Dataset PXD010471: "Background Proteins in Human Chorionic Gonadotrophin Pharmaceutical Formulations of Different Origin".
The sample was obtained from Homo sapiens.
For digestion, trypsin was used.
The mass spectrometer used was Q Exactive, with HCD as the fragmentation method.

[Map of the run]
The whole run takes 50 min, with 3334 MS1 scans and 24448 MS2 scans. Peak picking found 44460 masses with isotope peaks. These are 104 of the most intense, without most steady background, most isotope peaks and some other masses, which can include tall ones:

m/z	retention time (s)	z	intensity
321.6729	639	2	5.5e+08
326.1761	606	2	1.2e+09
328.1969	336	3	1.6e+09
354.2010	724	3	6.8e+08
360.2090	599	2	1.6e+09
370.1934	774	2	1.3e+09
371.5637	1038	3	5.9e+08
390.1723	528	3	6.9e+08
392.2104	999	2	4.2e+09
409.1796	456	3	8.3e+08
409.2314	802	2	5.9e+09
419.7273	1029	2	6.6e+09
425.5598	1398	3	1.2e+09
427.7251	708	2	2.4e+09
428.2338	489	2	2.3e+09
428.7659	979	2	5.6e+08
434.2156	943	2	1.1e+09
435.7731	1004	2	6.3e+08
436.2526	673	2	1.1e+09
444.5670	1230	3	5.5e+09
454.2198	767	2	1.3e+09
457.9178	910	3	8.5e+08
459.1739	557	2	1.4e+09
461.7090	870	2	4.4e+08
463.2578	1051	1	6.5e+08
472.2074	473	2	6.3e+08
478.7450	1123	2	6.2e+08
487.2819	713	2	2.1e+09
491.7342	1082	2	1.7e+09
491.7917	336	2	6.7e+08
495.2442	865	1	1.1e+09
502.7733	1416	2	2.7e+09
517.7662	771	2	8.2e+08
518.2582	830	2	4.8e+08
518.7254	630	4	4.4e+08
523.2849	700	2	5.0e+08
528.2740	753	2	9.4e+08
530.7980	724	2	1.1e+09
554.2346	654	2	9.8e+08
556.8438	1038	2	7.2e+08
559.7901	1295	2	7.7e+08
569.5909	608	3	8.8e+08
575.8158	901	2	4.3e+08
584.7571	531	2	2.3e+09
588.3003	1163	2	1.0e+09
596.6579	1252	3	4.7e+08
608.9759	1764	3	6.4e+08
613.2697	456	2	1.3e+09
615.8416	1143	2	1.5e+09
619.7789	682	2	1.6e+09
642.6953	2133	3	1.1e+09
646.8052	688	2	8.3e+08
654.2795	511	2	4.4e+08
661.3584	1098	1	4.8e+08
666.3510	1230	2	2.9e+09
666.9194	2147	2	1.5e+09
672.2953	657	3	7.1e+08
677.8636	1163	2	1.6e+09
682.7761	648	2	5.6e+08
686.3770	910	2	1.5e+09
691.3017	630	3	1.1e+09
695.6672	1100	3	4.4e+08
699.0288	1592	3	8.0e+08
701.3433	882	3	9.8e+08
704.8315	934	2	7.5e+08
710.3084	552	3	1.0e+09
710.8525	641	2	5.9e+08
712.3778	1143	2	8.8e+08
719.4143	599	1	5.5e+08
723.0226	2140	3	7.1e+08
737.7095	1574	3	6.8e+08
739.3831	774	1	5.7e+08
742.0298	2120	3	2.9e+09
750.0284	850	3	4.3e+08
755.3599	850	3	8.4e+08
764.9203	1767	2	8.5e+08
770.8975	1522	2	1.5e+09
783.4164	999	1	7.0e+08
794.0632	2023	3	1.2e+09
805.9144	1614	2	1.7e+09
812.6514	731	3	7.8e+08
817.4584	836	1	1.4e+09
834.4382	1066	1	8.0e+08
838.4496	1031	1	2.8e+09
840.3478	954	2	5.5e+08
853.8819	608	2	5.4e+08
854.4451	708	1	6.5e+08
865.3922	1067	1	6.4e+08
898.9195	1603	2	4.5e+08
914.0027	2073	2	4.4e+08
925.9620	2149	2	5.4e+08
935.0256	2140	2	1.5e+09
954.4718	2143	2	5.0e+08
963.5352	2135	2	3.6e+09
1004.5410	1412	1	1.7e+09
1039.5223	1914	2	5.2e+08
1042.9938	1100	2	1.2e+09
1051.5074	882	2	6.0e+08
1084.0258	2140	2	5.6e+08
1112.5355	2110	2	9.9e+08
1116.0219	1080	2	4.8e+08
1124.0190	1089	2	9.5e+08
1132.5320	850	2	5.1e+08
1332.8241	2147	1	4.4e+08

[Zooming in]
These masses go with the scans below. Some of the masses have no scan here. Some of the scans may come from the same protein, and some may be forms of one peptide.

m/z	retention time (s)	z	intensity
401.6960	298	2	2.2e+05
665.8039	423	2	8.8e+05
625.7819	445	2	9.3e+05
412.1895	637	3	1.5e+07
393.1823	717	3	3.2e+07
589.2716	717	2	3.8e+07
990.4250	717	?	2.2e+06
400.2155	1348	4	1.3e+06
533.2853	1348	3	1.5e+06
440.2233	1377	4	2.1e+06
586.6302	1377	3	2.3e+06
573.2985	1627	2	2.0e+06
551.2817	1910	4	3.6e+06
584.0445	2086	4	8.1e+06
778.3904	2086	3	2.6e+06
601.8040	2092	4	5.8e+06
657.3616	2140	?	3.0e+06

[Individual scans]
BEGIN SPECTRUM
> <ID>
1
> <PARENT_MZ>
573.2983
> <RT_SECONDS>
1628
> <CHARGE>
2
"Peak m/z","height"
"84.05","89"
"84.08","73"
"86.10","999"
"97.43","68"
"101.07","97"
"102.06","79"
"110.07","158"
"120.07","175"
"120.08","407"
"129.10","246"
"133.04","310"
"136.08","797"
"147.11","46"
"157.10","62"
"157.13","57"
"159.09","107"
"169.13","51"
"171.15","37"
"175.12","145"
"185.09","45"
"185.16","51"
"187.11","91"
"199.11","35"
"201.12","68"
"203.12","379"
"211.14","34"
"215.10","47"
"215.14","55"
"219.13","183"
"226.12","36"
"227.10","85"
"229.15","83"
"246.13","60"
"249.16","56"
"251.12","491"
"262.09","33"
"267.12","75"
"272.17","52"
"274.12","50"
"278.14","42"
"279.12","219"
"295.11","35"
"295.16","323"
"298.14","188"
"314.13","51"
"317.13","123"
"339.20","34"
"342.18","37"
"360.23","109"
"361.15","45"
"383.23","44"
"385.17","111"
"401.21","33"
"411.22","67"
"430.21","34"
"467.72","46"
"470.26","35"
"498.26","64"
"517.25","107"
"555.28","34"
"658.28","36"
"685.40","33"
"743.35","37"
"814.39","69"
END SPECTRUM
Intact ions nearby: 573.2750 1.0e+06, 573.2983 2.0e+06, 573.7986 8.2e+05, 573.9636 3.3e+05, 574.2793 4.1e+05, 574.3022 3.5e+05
Fragment assignments: 120.07 y1 +T, 219.13 y2 +V, 157.10 b2 +GV, 317.13 b3 +C(cam), 430.21 b4 +I, 517.25 b5 +S, 743.35 b7 +PE, 814.39 b8 +A, 102.06 y1-H2O, 201.12 y2-H2O, 129.10 a2, 298.14 int PEA, 314.13 int SPE, 385.17 int SPEA, 411.22 int PEAI, 84.05 immonium E-H2O, 86.10 immonium L/I, 133.04 immonium C(cam)
Assignment: GVC(cam)ISPEAIVT
Est. probability: 90%
Close rivals: n/a
From: Secreted frizzled-related protein 4 (SFRP4, Q6FHJ7) (or a close relative)

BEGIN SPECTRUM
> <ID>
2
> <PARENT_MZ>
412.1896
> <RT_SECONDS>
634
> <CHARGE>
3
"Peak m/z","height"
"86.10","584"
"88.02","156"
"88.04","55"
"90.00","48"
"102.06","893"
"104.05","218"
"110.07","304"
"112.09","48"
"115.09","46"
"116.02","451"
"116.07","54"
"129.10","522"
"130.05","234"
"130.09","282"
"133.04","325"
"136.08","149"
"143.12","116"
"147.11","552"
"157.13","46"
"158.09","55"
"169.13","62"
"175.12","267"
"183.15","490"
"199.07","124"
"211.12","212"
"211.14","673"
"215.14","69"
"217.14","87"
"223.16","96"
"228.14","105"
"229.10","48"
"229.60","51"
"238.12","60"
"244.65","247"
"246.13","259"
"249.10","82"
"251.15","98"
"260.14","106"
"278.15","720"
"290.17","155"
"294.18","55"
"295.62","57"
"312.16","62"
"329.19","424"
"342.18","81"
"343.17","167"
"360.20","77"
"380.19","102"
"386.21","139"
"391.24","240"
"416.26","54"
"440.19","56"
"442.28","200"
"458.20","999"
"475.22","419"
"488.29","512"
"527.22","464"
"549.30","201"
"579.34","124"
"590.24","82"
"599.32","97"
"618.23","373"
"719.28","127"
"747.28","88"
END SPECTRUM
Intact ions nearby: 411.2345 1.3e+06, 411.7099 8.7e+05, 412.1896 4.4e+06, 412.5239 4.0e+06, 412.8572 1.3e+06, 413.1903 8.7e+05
Fragment assignments: 147.11 y1 +K, 278.15 y2 +M, 391.24 y3 +L, 488.29 y4 +P, 244.65 y4++, 228.14 b2 +AR, 343.17 b3 +D, 458.20 b4 +D, 229.60 b4++, 618.23 b5 +C(cam), 747.28 b6 +E, 129.10 y1-H2O, 130.09 y1-NH3, 260.14 y2-H2O, 599.32 y5-H2O, 211.12 b2-NH3, 440.19 b4-H2O, 590.24 a5, 719.28 a6, 342.18 int PLM, 86.10 immonium L/I, 88.04 immonium D, 102.06 immonium E, 104.05 immonium M, 112.09 immonium R-NH3, 133.04 immonium C(cam)
Assignment: ARDDC(cam)EPLMK
Est. probability: 99%
Close rivals: n/a
From: Secreted frizzled-related protein 4 (SFRP4, Q6FHJ7)

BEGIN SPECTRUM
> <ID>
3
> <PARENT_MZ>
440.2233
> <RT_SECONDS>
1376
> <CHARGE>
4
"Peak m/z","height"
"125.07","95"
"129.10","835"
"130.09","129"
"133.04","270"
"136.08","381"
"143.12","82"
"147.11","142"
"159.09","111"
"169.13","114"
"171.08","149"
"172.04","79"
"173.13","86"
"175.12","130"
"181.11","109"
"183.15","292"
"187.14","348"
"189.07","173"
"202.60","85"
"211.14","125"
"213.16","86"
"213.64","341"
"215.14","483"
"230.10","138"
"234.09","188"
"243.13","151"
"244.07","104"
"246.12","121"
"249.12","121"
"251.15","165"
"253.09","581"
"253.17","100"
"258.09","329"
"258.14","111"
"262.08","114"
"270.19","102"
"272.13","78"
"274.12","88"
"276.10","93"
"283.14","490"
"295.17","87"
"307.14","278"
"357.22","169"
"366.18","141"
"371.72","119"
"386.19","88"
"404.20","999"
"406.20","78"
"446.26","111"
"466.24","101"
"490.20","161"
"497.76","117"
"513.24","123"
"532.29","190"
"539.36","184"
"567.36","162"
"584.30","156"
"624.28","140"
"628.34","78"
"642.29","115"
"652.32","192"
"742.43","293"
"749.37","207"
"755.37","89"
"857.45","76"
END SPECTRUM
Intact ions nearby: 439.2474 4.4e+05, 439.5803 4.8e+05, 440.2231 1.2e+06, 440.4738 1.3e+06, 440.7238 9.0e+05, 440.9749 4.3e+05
Fragment assignments: 147.11 y1 +K, 307.14 y2 +C(cam), 404.20 y3 +P, 202.60 y3++, 532.29 y4 +K, 742.43 y6 +PI, 371.72 y6++, 857.45 y7 +D, 497.76 y8++ +H, 262.08 b2 +C(cam)T, 129.10 y1-H2O, 130.09 y1-NH3, 244.07 b2-H2O, 133.04 a1, 234.09 a2, 366.18 int LHD, 513.24 int FLHD
Assignment: C(cam)TLEFLHDPIKPC(cam)K
Est. probability: 99%
Close rivals: n/a
From: Secreted frizzled-related protein 4 (SFRP4, Q6FHJ7)

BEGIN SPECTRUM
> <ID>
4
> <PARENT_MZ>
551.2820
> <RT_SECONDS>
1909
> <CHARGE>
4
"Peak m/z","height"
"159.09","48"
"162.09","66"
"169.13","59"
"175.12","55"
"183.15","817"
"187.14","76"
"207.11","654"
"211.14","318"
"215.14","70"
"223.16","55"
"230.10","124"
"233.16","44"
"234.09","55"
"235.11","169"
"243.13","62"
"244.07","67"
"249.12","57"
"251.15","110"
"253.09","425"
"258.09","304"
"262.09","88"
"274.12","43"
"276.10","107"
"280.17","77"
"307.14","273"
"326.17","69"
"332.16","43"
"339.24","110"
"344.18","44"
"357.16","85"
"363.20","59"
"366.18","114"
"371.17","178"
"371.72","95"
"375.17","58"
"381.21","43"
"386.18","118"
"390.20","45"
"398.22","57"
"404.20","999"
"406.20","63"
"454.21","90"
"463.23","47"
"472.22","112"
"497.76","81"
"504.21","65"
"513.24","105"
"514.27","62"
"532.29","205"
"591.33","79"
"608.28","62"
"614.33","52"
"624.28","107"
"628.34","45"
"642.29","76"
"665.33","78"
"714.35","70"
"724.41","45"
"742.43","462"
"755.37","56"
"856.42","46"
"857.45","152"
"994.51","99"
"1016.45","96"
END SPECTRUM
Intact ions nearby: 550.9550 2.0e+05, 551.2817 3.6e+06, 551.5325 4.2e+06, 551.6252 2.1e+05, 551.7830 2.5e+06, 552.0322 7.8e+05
Relative to scan 3, the neutral mass is about 444.23 Da heavier. Recurring here: scan 3's y2, y3, y4, y6, y6++, y7 and y8++.
Fragment assignments: 307.14 y2 +C(cam)K, 404.20 y3 +P, 532.29 y4 +K, 742.43 y6 +PI, 371.72 y6++, 857.45 y7 +D, 994.51 y8 +H, 497.76 y8++, 235.11 b2 +YA, 332.16 b3 +P, 386.18 y3-H2O, 628.34 y5-NH3, 363.20 y6-NH3++, 207.11 a2, 326.17 int DPI, 339.24 int PIK, 344.18 int TLE, 357.16 int IC(cam)T-H2O, 366.18 int LHD, 371.17 int PIC(cam), 375.17 int IC(cam)T, 390.20 int LEF, 398.22 int FLH, 463.23 int LHDP, 472.22 int PIC(cam)T, 504.21 int C(cam)TLE, 513.24 int FLHD, 714.35 int PIC(cam)TLE
Assignment: YAPIC(cam)TLEFLHDPIKPC(cam)K
Est. probability: 90%
Close rivals: n/a
From: Secreted frizzled-related protein 4 (SFRP4, Q6FHJ7)

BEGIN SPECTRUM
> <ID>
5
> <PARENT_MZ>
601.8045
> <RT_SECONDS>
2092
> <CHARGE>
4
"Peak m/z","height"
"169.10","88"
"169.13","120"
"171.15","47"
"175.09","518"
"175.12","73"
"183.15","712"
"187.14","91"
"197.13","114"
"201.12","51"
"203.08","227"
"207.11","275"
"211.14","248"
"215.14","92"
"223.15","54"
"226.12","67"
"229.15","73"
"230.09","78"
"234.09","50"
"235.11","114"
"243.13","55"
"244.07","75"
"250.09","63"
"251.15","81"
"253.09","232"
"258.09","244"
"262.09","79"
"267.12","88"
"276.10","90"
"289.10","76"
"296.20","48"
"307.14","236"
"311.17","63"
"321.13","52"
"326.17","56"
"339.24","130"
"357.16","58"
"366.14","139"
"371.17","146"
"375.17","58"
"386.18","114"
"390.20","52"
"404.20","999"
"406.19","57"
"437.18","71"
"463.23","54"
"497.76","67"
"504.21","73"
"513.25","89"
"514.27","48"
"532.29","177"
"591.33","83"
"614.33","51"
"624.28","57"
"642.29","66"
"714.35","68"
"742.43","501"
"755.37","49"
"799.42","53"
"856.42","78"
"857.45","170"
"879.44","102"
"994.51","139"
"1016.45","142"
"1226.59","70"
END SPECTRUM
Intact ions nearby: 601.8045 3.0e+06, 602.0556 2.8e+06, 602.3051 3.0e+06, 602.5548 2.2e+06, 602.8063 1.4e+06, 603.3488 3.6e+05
Compared with scan 4, this peptide measures about 202.09 Da heavier. Shared peaks include that scan's y2, y3, y4, y6, y7, y8 and y8++.
Fragment assignments: 307.14 y2 +C(cam)K, 404.20 y3 +P, 532.29 y4 +K, 742.43 y6 +PI, 857.45 y7 +D, 994.51 y8 +H, 497.76 y8++, 799.42 y13++, 879.44 y14++ +C(cam), 203.08 b2 +AM, 437.18 b4 +YA, 386.18 y3-H2O, 175.09 a2, 326.17 int DPI, 339.24 int PIK, 357.16 int IC(cam)T-H2O, 371.17 int PIC(cam), 375.17 int IC(cam)T, 390.20 int LEF, 463.23 int LHDP, 504.21 int C(cam)TLE, 513.25 int FLHD, 714.35 int PIC(cam)TLE
Assignment: AMYAPIC(cam)TLEFLHDPIKPC(cam)K
Est. probability: 99%
Close rivals: n/a
From: Secreted frizzled-related protein 4 (SFRP4, Q6FHJ7)

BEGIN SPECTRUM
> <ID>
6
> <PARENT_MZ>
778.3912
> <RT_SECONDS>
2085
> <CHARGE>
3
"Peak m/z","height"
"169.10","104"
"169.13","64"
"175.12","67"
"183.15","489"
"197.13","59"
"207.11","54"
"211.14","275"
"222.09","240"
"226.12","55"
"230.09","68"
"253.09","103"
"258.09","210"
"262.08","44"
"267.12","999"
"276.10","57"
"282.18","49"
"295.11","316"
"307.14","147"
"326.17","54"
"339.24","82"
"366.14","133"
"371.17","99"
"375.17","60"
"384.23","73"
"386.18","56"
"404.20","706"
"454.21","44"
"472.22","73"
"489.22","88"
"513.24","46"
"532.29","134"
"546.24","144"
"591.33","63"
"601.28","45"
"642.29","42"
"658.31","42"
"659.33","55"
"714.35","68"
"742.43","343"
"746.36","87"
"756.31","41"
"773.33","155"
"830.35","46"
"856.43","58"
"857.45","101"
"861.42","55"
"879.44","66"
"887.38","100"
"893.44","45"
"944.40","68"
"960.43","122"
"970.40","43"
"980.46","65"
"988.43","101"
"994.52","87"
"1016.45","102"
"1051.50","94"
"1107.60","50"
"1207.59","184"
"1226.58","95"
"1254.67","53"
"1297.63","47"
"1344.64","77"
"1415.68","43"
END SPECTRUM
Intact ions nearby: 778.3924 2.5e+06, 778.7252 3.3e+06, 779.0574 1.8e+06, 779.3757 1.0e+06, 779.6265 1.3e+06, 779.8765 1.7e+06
Against scan 5, the neutral mass is about 71.04 Da lighter. The peaks in common include scan 5's y2, y3, y4, y6, y7, y8 and y14++. Moved by the same mass: scan 5's b4 to 366.14 (b3 here).
Fragment assignments: 307.14 y2 +C(cam)K, 404.20 y3 +P, 532.29 y4 +K, 742.43 y6 +PI, 857.45 y7 +D, 994.52 y8 +H, 1107.60 y9 +L, 1254.67 y10 +F, 879.44 y14++, 295.11 b2 +MY, 366.14 b3 +A, 386.18 y3-H2O, 267.12 a2, 169.10 int AP, 183.15 int PI-CO, 211.14 int PI, 230.09 int PC(cam)-CO, 253.09 int HD, 258.09 int PC(cam), 262.08 int C(cam)T, 282.18 int API, 326.17 int DPI, 339.24 int PIK, 371.17 int PIC(cam), 375.17 int IC(cam)T, 472.22 int PIC(cam)T, 513.24 int FLHD, 714.35 int PIC(cam)TLE
Assignment: MYAPIC(cam)TLEFLHDPIKPC(cam)K
Est. probability: 99%
Close rivals: n/a
From: Secreted frizzled-related protein 4 (SFRP4, Q6FHJ7)

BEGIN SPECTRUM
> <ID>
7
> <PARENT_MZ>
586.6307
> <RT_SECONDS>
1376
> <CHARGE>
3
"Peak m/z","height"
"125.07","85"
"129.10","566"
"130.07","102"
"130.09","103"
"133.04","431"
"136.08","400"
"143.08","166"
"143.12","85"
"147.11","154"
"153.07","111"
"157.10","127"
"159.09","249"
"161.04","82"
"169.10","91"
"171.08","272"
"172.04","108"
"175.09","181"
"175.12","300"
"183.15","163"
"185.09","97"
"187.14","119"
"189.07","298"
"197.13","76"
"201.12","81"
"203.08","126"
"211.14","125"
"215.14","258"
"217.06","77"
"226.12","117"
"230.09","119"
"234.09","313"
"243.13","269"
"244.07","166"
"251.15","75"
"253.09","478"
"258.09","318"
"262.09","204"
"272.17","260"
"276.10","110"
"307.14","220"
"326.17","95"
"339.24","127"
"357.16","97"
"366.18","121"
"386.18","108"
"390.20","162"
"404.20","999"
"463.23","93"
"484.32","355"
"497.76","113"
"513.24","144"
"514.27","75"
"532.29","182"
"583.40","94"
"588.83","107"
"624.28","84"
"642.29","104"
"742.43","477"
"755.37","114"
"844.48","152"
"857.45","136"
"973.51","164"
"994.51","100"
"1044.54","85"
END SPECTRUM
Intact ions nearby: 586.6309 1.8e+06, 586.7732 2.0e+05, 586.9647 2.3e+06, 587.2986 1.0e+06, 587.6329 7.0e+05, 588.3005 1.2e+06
The same neutral mass as scan 3, at another charge and at about the same time. The peaks in common include scan 3's b2, y1, y2, y3, y4, y6, y7 and y8++.
Fragment assignments: 147.11 y1 +K, 307.14 y2 +C(cam), 404.20 y3 +P, 532.29 y4 +K, 742.43 y6 +PI, 857.45 y7 +D, 994.51 y8 +H, 497.76 y8++, 262.09 b2 +C(cam)T, 129.10 y1-H2O, 130.09 y1-NH3, 386.18 y3-H2O, 244.07 b2-H2O, 357.16 b3-H2O, 133.04 a1, 234.09 a2, 326.17 int DPI, 339.24 int PIK, 366.18 int LHD, 390.20 int LEF, 463.23 int LHDP, 513.24 int FLHD
Assignment: C(cam)TLEFLHDPIKPC(cam)K
Est. probability: 99%
Close rivals: n/a
From: Secreted frizzled-related protein 4 (SFRP4, Q6FHJ7)

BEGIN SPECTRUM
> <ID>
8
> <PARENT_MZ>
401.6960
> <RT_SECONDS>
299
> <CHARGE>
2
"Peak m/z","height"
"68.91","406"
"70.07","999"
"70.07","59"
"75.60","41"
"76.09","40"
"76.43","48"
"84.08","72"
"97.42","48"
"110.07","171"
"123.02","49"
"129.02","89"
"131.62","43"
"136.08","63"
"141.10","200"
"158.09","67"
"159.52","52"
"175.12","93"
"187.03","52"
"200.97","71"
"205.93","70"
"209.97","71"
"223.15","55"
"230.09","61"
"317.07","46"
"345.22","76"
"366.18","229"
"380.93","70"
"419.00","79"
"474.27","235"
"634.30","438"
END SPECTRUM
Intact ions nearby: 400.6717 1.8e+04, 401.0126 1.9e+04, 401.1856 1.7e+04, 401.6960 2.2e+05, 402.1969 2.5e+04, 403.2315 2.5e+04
Fragment assignments: 175.12 y1 +R, 345.22 y3 +AV, 474.27 y4 +E, 634.30 y5 +C(cam), 366.18 y6++ +P, 158.09 y1-NH3, 141.10 a2, 70.07 immonium P
Assignment: APC(cam)EAVR
Est. probability: 99%
Close rivals: n/a
From: Secreted frizzled-related protein 4 (SFRP4, Q6FHJ7)

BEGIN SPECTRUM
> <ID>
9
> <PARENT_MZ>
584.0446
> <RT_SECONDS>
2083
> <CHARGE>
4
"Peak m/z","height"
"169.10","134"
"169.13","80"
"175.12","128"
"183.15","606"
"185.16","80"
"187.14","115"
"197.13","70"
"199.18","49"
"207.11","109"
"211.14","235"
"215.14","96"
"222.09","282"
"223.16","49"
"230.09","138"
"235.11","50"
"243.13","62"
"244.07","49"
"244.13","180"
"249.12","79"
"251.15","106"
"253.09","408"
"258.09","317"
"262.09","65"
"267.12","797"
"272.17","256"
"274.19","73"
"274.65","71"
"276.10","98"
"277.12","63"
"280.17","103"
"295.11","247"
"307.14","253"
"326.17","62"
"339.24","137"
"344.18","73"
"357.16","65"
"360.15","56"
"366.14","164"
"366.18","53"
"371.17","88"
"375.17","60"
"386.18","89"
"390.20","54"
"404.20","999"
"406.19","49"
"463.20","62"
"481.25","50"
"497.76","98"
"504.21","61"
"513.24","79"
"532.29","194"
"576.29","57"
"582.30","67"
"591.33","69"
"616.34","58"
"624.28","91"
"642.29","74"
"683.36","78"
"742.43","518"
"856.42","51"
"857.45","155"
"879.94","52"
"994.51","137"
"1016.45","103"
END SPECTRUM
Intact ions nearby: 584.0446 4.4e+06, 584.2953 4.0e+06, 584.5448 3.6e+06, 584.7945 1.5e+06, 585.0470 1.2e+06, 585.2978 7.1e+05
The same neutral mass as scan 6, at another charge and at about the same time. Shared peaks include that scan's b2, y2, y3, y4, y6, y7 and y8.
Fragment assignments: 307.14 y2 +C(cam)K, 404.20 y3 +P, 532.29 y4 +K, 742.43 y6 +PI, 857.45 y7 +D, 994.51 y8 +H, 497.76 y8++, 295.11 b2 +MY, 463.20 b4 +AP, 386.18 y3-H2O, 683.36 y11-H2O++, 267.12 a2, 326.17 int DPI, 339.24 int PIK, 344.18 int TLE, 357.16 int IC(cam)T-H2O, 371.17 int PIC(cam), 375.17 int IC(cam)T, 390.20 int LEF, 504.21 int C(cam)TLE
Assignment: MYAPIC(cam)TLEFLHDPIKPC(cam)K
Est. probability: 99%
Close rivals: n/a
From: Secreted frizzled-related protein 4 (SFRP4, Q6FHJ7)

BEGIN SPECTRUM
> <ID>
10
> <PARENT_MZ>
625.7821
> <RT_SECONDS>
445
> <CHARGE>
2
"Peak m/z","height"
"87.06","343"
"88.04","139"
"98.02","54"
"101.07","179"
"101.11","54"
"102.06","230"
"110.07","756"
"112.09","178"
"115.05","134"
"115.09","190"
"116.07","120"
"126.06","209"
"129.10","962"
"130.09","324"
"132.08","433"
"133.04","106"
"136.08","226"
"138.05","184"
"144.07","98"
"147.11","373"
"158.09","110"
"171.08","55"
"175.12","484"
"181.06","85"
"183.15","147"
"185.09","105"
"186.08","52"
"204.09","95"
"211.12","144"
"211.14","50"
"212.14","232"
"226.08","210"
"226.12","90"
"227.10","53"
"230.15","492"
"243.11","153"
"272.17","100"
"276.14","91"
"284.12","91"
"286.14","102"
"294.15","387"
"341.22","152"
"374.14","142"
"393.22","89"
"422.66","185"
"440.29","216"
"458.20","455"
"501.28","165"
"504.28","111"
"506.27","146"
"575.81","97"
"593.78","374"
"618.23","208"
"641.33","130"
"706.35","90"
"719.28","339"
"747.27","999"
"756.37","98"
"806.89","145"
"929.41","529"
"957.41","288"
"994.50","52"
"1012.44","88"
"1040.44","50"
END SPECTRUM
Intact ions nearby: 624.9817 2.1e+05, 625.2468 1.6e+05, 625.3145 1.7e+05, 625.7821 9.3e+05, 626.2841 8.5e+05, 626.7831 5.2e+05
Relative to scan 2, the neutral mass is about 16.00 Da heavier. Shared peaks include that scan's b4, b5, b6 and y1. Moved by the same mass: scan 2's y2 to 294.15, y4 to 504.28.
Fragment assignments: 147.11 y1 +K, 294.15 y2 +M(ox), 504.28 y4 +PL, 458.20 b4, 618.23 b5 +C(cam), 747.27 b6 +E, 374.14 b6++, 422.66 b7++ +P, 957.41 b8 +L, 129.10 y1-H2O, 130.09 y1-NH3, 230.15 y2-CH4SO, 276.14 y2-H2O, 440.29 y4-CH4SO, 211.12 b2-NH3, 719.28 a6, 929.41 a8, 593.78 precursor-CH4SO++, 88.04 immonium D, 101.11 immonium K, 102.06 immonium E, 112.09 immonium R-NH3, 133.04 immonium C(cam)
Assignment: ARDDC(cam)EPLM(ox)K
Est. probability: 99%
Close rivals: n/a
From: Secreted frizzled-related protein 4 (SFRP4, Q6FHJ7)

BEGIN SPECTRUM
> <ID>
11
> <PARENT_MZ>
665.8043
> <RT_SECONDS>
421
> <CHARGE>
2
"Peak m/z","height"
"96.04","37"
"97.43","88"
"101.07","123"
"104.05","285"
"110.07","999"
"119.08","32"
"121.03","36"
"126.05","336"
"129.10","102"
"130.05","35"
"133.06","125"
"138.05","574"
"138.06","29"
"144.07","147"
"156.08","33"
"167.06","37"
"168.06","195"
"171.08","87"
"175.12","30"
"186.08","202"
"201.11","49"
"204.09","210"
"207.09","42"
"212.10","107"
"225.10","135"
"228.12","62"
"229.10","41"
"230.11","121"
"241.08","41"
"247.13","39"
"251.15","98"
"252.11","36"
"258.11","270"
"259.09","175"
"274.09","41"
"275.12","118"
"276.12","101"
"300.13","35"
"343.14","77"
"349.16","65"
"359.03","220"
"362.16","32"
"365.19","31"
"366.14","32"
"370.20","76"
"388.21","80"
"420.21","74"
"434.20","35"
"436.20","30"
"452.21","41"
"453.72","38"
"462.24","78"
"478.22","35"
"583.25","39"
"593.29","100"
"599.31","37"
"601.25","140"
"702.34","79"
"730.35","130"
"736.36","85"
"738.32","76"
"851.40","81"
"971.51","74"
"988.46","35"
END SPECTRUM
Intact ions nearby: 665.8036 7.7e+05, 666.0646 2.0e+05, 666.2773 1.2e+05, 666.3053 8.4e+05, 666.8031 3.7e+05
Fragment assignments: 276.12 y2 +QE, 601.25 y5 +HST, 738.32 y6 +H, 851.40 y7 +L, 988.46 y8 +H, 229.10 b2 +MP, 343.14 b3 +N, 593.29 b5 +HL, 730.35 b6 +H, 434.20 b7++ +H, 130.05 y1-H2O, 258.11 y2-H2O, 259.09 y2-NH3, 583.25 y5-H2O, 201.11 a2, 349.16 int PNH, 362.16 int HHS, 365.19 int NHL, 388.21 int HLH, 599.31 int PNHLH, 736.36 int PNHLHH, 101.07 immonium Q, 104.05 immonium M, 110.07 immonium H
Assignment: MPNHLHHSTQE
Est. probability: 99%
Close rivals: n/a
From: Secreted frizzled-related protein 4 (SFRP4, Q6FHJ7)

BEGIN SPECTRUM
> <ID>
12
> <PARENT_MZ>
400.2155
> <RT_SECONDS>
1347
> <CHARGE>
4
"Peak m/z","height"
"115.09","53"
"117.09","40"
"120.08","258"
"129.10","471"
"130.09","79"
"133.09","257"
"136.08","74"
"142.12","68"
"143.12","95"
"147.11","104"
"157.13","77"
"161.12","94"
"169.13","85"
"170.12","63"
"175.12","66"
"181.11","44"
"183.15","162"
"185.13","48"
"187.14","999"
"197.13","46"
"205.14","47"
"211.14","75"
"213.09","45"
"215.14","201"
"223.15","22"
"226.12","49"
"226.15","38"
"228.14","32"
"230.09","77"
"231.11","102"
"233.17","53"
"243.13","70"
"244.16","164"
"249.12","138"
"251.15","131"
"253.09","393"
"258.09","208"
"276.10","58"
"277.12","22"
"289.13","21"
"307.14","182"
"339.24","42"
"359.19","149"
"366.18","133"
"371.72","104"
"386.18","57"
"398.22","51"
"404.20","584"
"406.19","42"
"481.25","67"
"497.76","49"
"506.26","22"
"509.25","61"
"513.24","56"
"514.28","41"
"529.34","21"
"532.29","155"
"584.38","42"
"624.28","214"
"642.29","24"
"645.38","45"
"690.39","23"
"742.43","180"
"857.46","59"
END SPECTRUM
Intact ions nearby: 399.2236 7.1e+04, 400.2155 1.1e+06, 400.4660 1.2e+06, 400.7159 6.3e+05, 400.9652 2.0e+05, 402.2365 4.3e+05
Relative to scan 3, the neutral mass is about 160.03 Da lighter. The peaks in common include that scan's y1, y2, y3, y4, y6, y6++, y7 and y8++.
Fragment assignments: 147.11 y1 +K, 307.14 y2 +C(cam), 404.20 y3 +P, 532.29 y4 +K, 645.38 y5 +I, 742.43 y6 +P, 371.72 y6++, 857.46 y7 +D, 497.76 y8++ +H, 215.14 b2 +TL, 129.10 y1-H2O, 130.09 y1-NH3, 289.13 y2-H2O, 386.18 y3-H2O, 514.28 y4-H2O, 197.13 b2-H2O, 187.14 a2, 183.15 int PI-CO, 211.14 int PI, 213.09 int DP, 223.15 int LH-CO, 226.15 int KP, 230.09 int PC(cam)-CO, 243.13 int LE, 249.12 int EF-CO, 251.15 int LH, 253.09 int HD, 258.09 int PC(cam), 277.12 int EF, 339.24 int PIK, 366.18 int LHD, 398.22 int FLH, 513.24 int FLHD, 120.08 immonium F
Assignment: TLEFLHDPIKPC(cam)K
Est. probability: 99%
Close rivals: n/a
From: Secreted frizzled-related protein 4 (SFRP4, Q6FHJ7)

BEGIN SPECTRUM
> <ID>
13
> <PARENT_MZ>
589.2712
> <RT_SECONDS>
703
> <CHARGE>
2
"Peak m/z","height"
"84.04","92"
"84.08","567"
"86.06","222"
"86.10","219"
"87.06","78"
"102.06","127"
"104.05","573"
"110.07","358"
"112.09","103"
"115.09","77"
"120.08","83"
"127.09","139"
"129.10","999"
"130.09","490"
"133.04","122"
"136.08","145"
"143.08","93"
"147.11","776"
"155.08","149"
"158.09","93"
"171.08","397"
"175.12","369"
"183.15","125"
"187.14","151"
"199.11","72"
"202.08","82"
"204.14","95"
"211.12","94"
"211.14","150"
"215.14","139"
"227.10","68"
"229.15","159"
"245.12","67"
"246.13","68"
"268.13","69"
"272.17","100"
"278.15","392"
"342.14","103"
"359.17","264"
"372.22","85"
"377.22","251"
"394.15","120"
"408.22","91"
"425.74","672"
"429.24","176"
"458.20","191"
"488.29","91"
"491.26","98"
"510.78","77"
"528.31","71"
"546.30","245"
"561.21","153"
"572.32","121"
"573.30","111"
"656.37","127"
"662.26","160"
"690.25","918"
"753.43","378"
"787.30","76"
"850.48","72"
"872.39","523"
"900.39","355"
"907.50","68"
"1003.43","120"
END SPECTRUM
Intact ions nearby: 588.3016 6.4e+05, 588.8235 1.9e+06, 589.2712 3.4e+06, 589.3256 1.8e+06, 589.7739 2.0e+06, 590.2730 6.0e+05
Against scan 2, this peptide measures about 57.02 Da lighter. The peaks in common include scan 2's b4, y1, y2 and y4. Moved by the same mass: that scan's b5 to 561.21, b6 to 690.25.
Fragment assignments: 147.11 y1 +K, 278.15 y2 +M, 488.29 y4 +PL, 458.20 b4, 561.21 b5 +C, 690.25 b6 +E, 787.30 b7 +P, 394.15 b7++, 900.39 b8 +L, 129.10 y1-H2O, 130.09 y1-NH3, 211.12 b2-NH3, 662.26 a6, 872.39 a8, 84.04 immonium E-H2O, 84.08 immonium K-NH3, 86.10 immonium L/I, 102.06 immonium E, 104.05 immonium M, 112.09 immonium R-NH3
Assignment: ARDDCEPLMK
Est. probability: 99%
Close rivals: n/a
From: Secreted frizzled-related protein 4 (SFRP4, Q6FHJ7)

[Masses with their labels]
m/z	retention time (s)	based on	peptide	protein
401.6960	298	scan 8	APC(cam)EAVR	SFRP4
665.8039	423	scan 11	MPNHLHHSTQE	SFRP4
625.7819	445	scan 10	ARDDC(cam)EPLM(ox)K	SFRP4
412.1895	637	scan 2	ARDDC(cam)EPLMK	SFRP4
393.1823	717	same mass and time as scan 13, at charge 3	ARDDCEPLMK	SFRP4
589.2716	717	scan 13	ARDDCEPLMK	SFRP4
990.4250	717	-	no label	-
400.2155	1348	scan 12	TLEFLHDPIKPC(cam)K	SFRP4
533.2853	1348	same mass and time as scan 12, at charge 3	TLEFLHDPIKPC(cam)K	SFRP4
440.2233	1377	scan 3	C(cam)TLEFLHDPIKPC(cam)K	SFRP4
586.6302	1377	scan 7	C(cam)TLEFLHDPIKPC(cam)K	SFRP4
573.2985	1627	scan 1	GVC(cam)ISPEAIVT	SFRP4 (or a close relative)
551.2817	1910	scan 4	YAPIC(cam)TLEFLHDPIKPC(cam)K	SFRP4
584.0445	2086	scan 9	MYAPIC(cam)TLEFLHDPIKPC(cam)K	SFRP4
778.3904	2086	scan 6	MYAPIC(cam)TLEFLHDPIKPC(cam)K	SFRP4
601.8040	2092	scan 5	AMYAPIC(cam)TLEFLHDPIKPC(cam)K	SFRP4
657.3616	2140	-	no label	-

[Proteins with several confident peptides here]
- Scans 1, 2, 3, 4, 5, 6, 7, 8, 9, 10, 11, 12 and 13: 9 peptides of Secreted frizzled-related protein 4 (SFRP4, Q6FHJ7). These scans cover residues 22-28, 42-52, 79-98, 104-113 and 134-144 of its 346 residues. 1 of the peptides could also come from a close relative.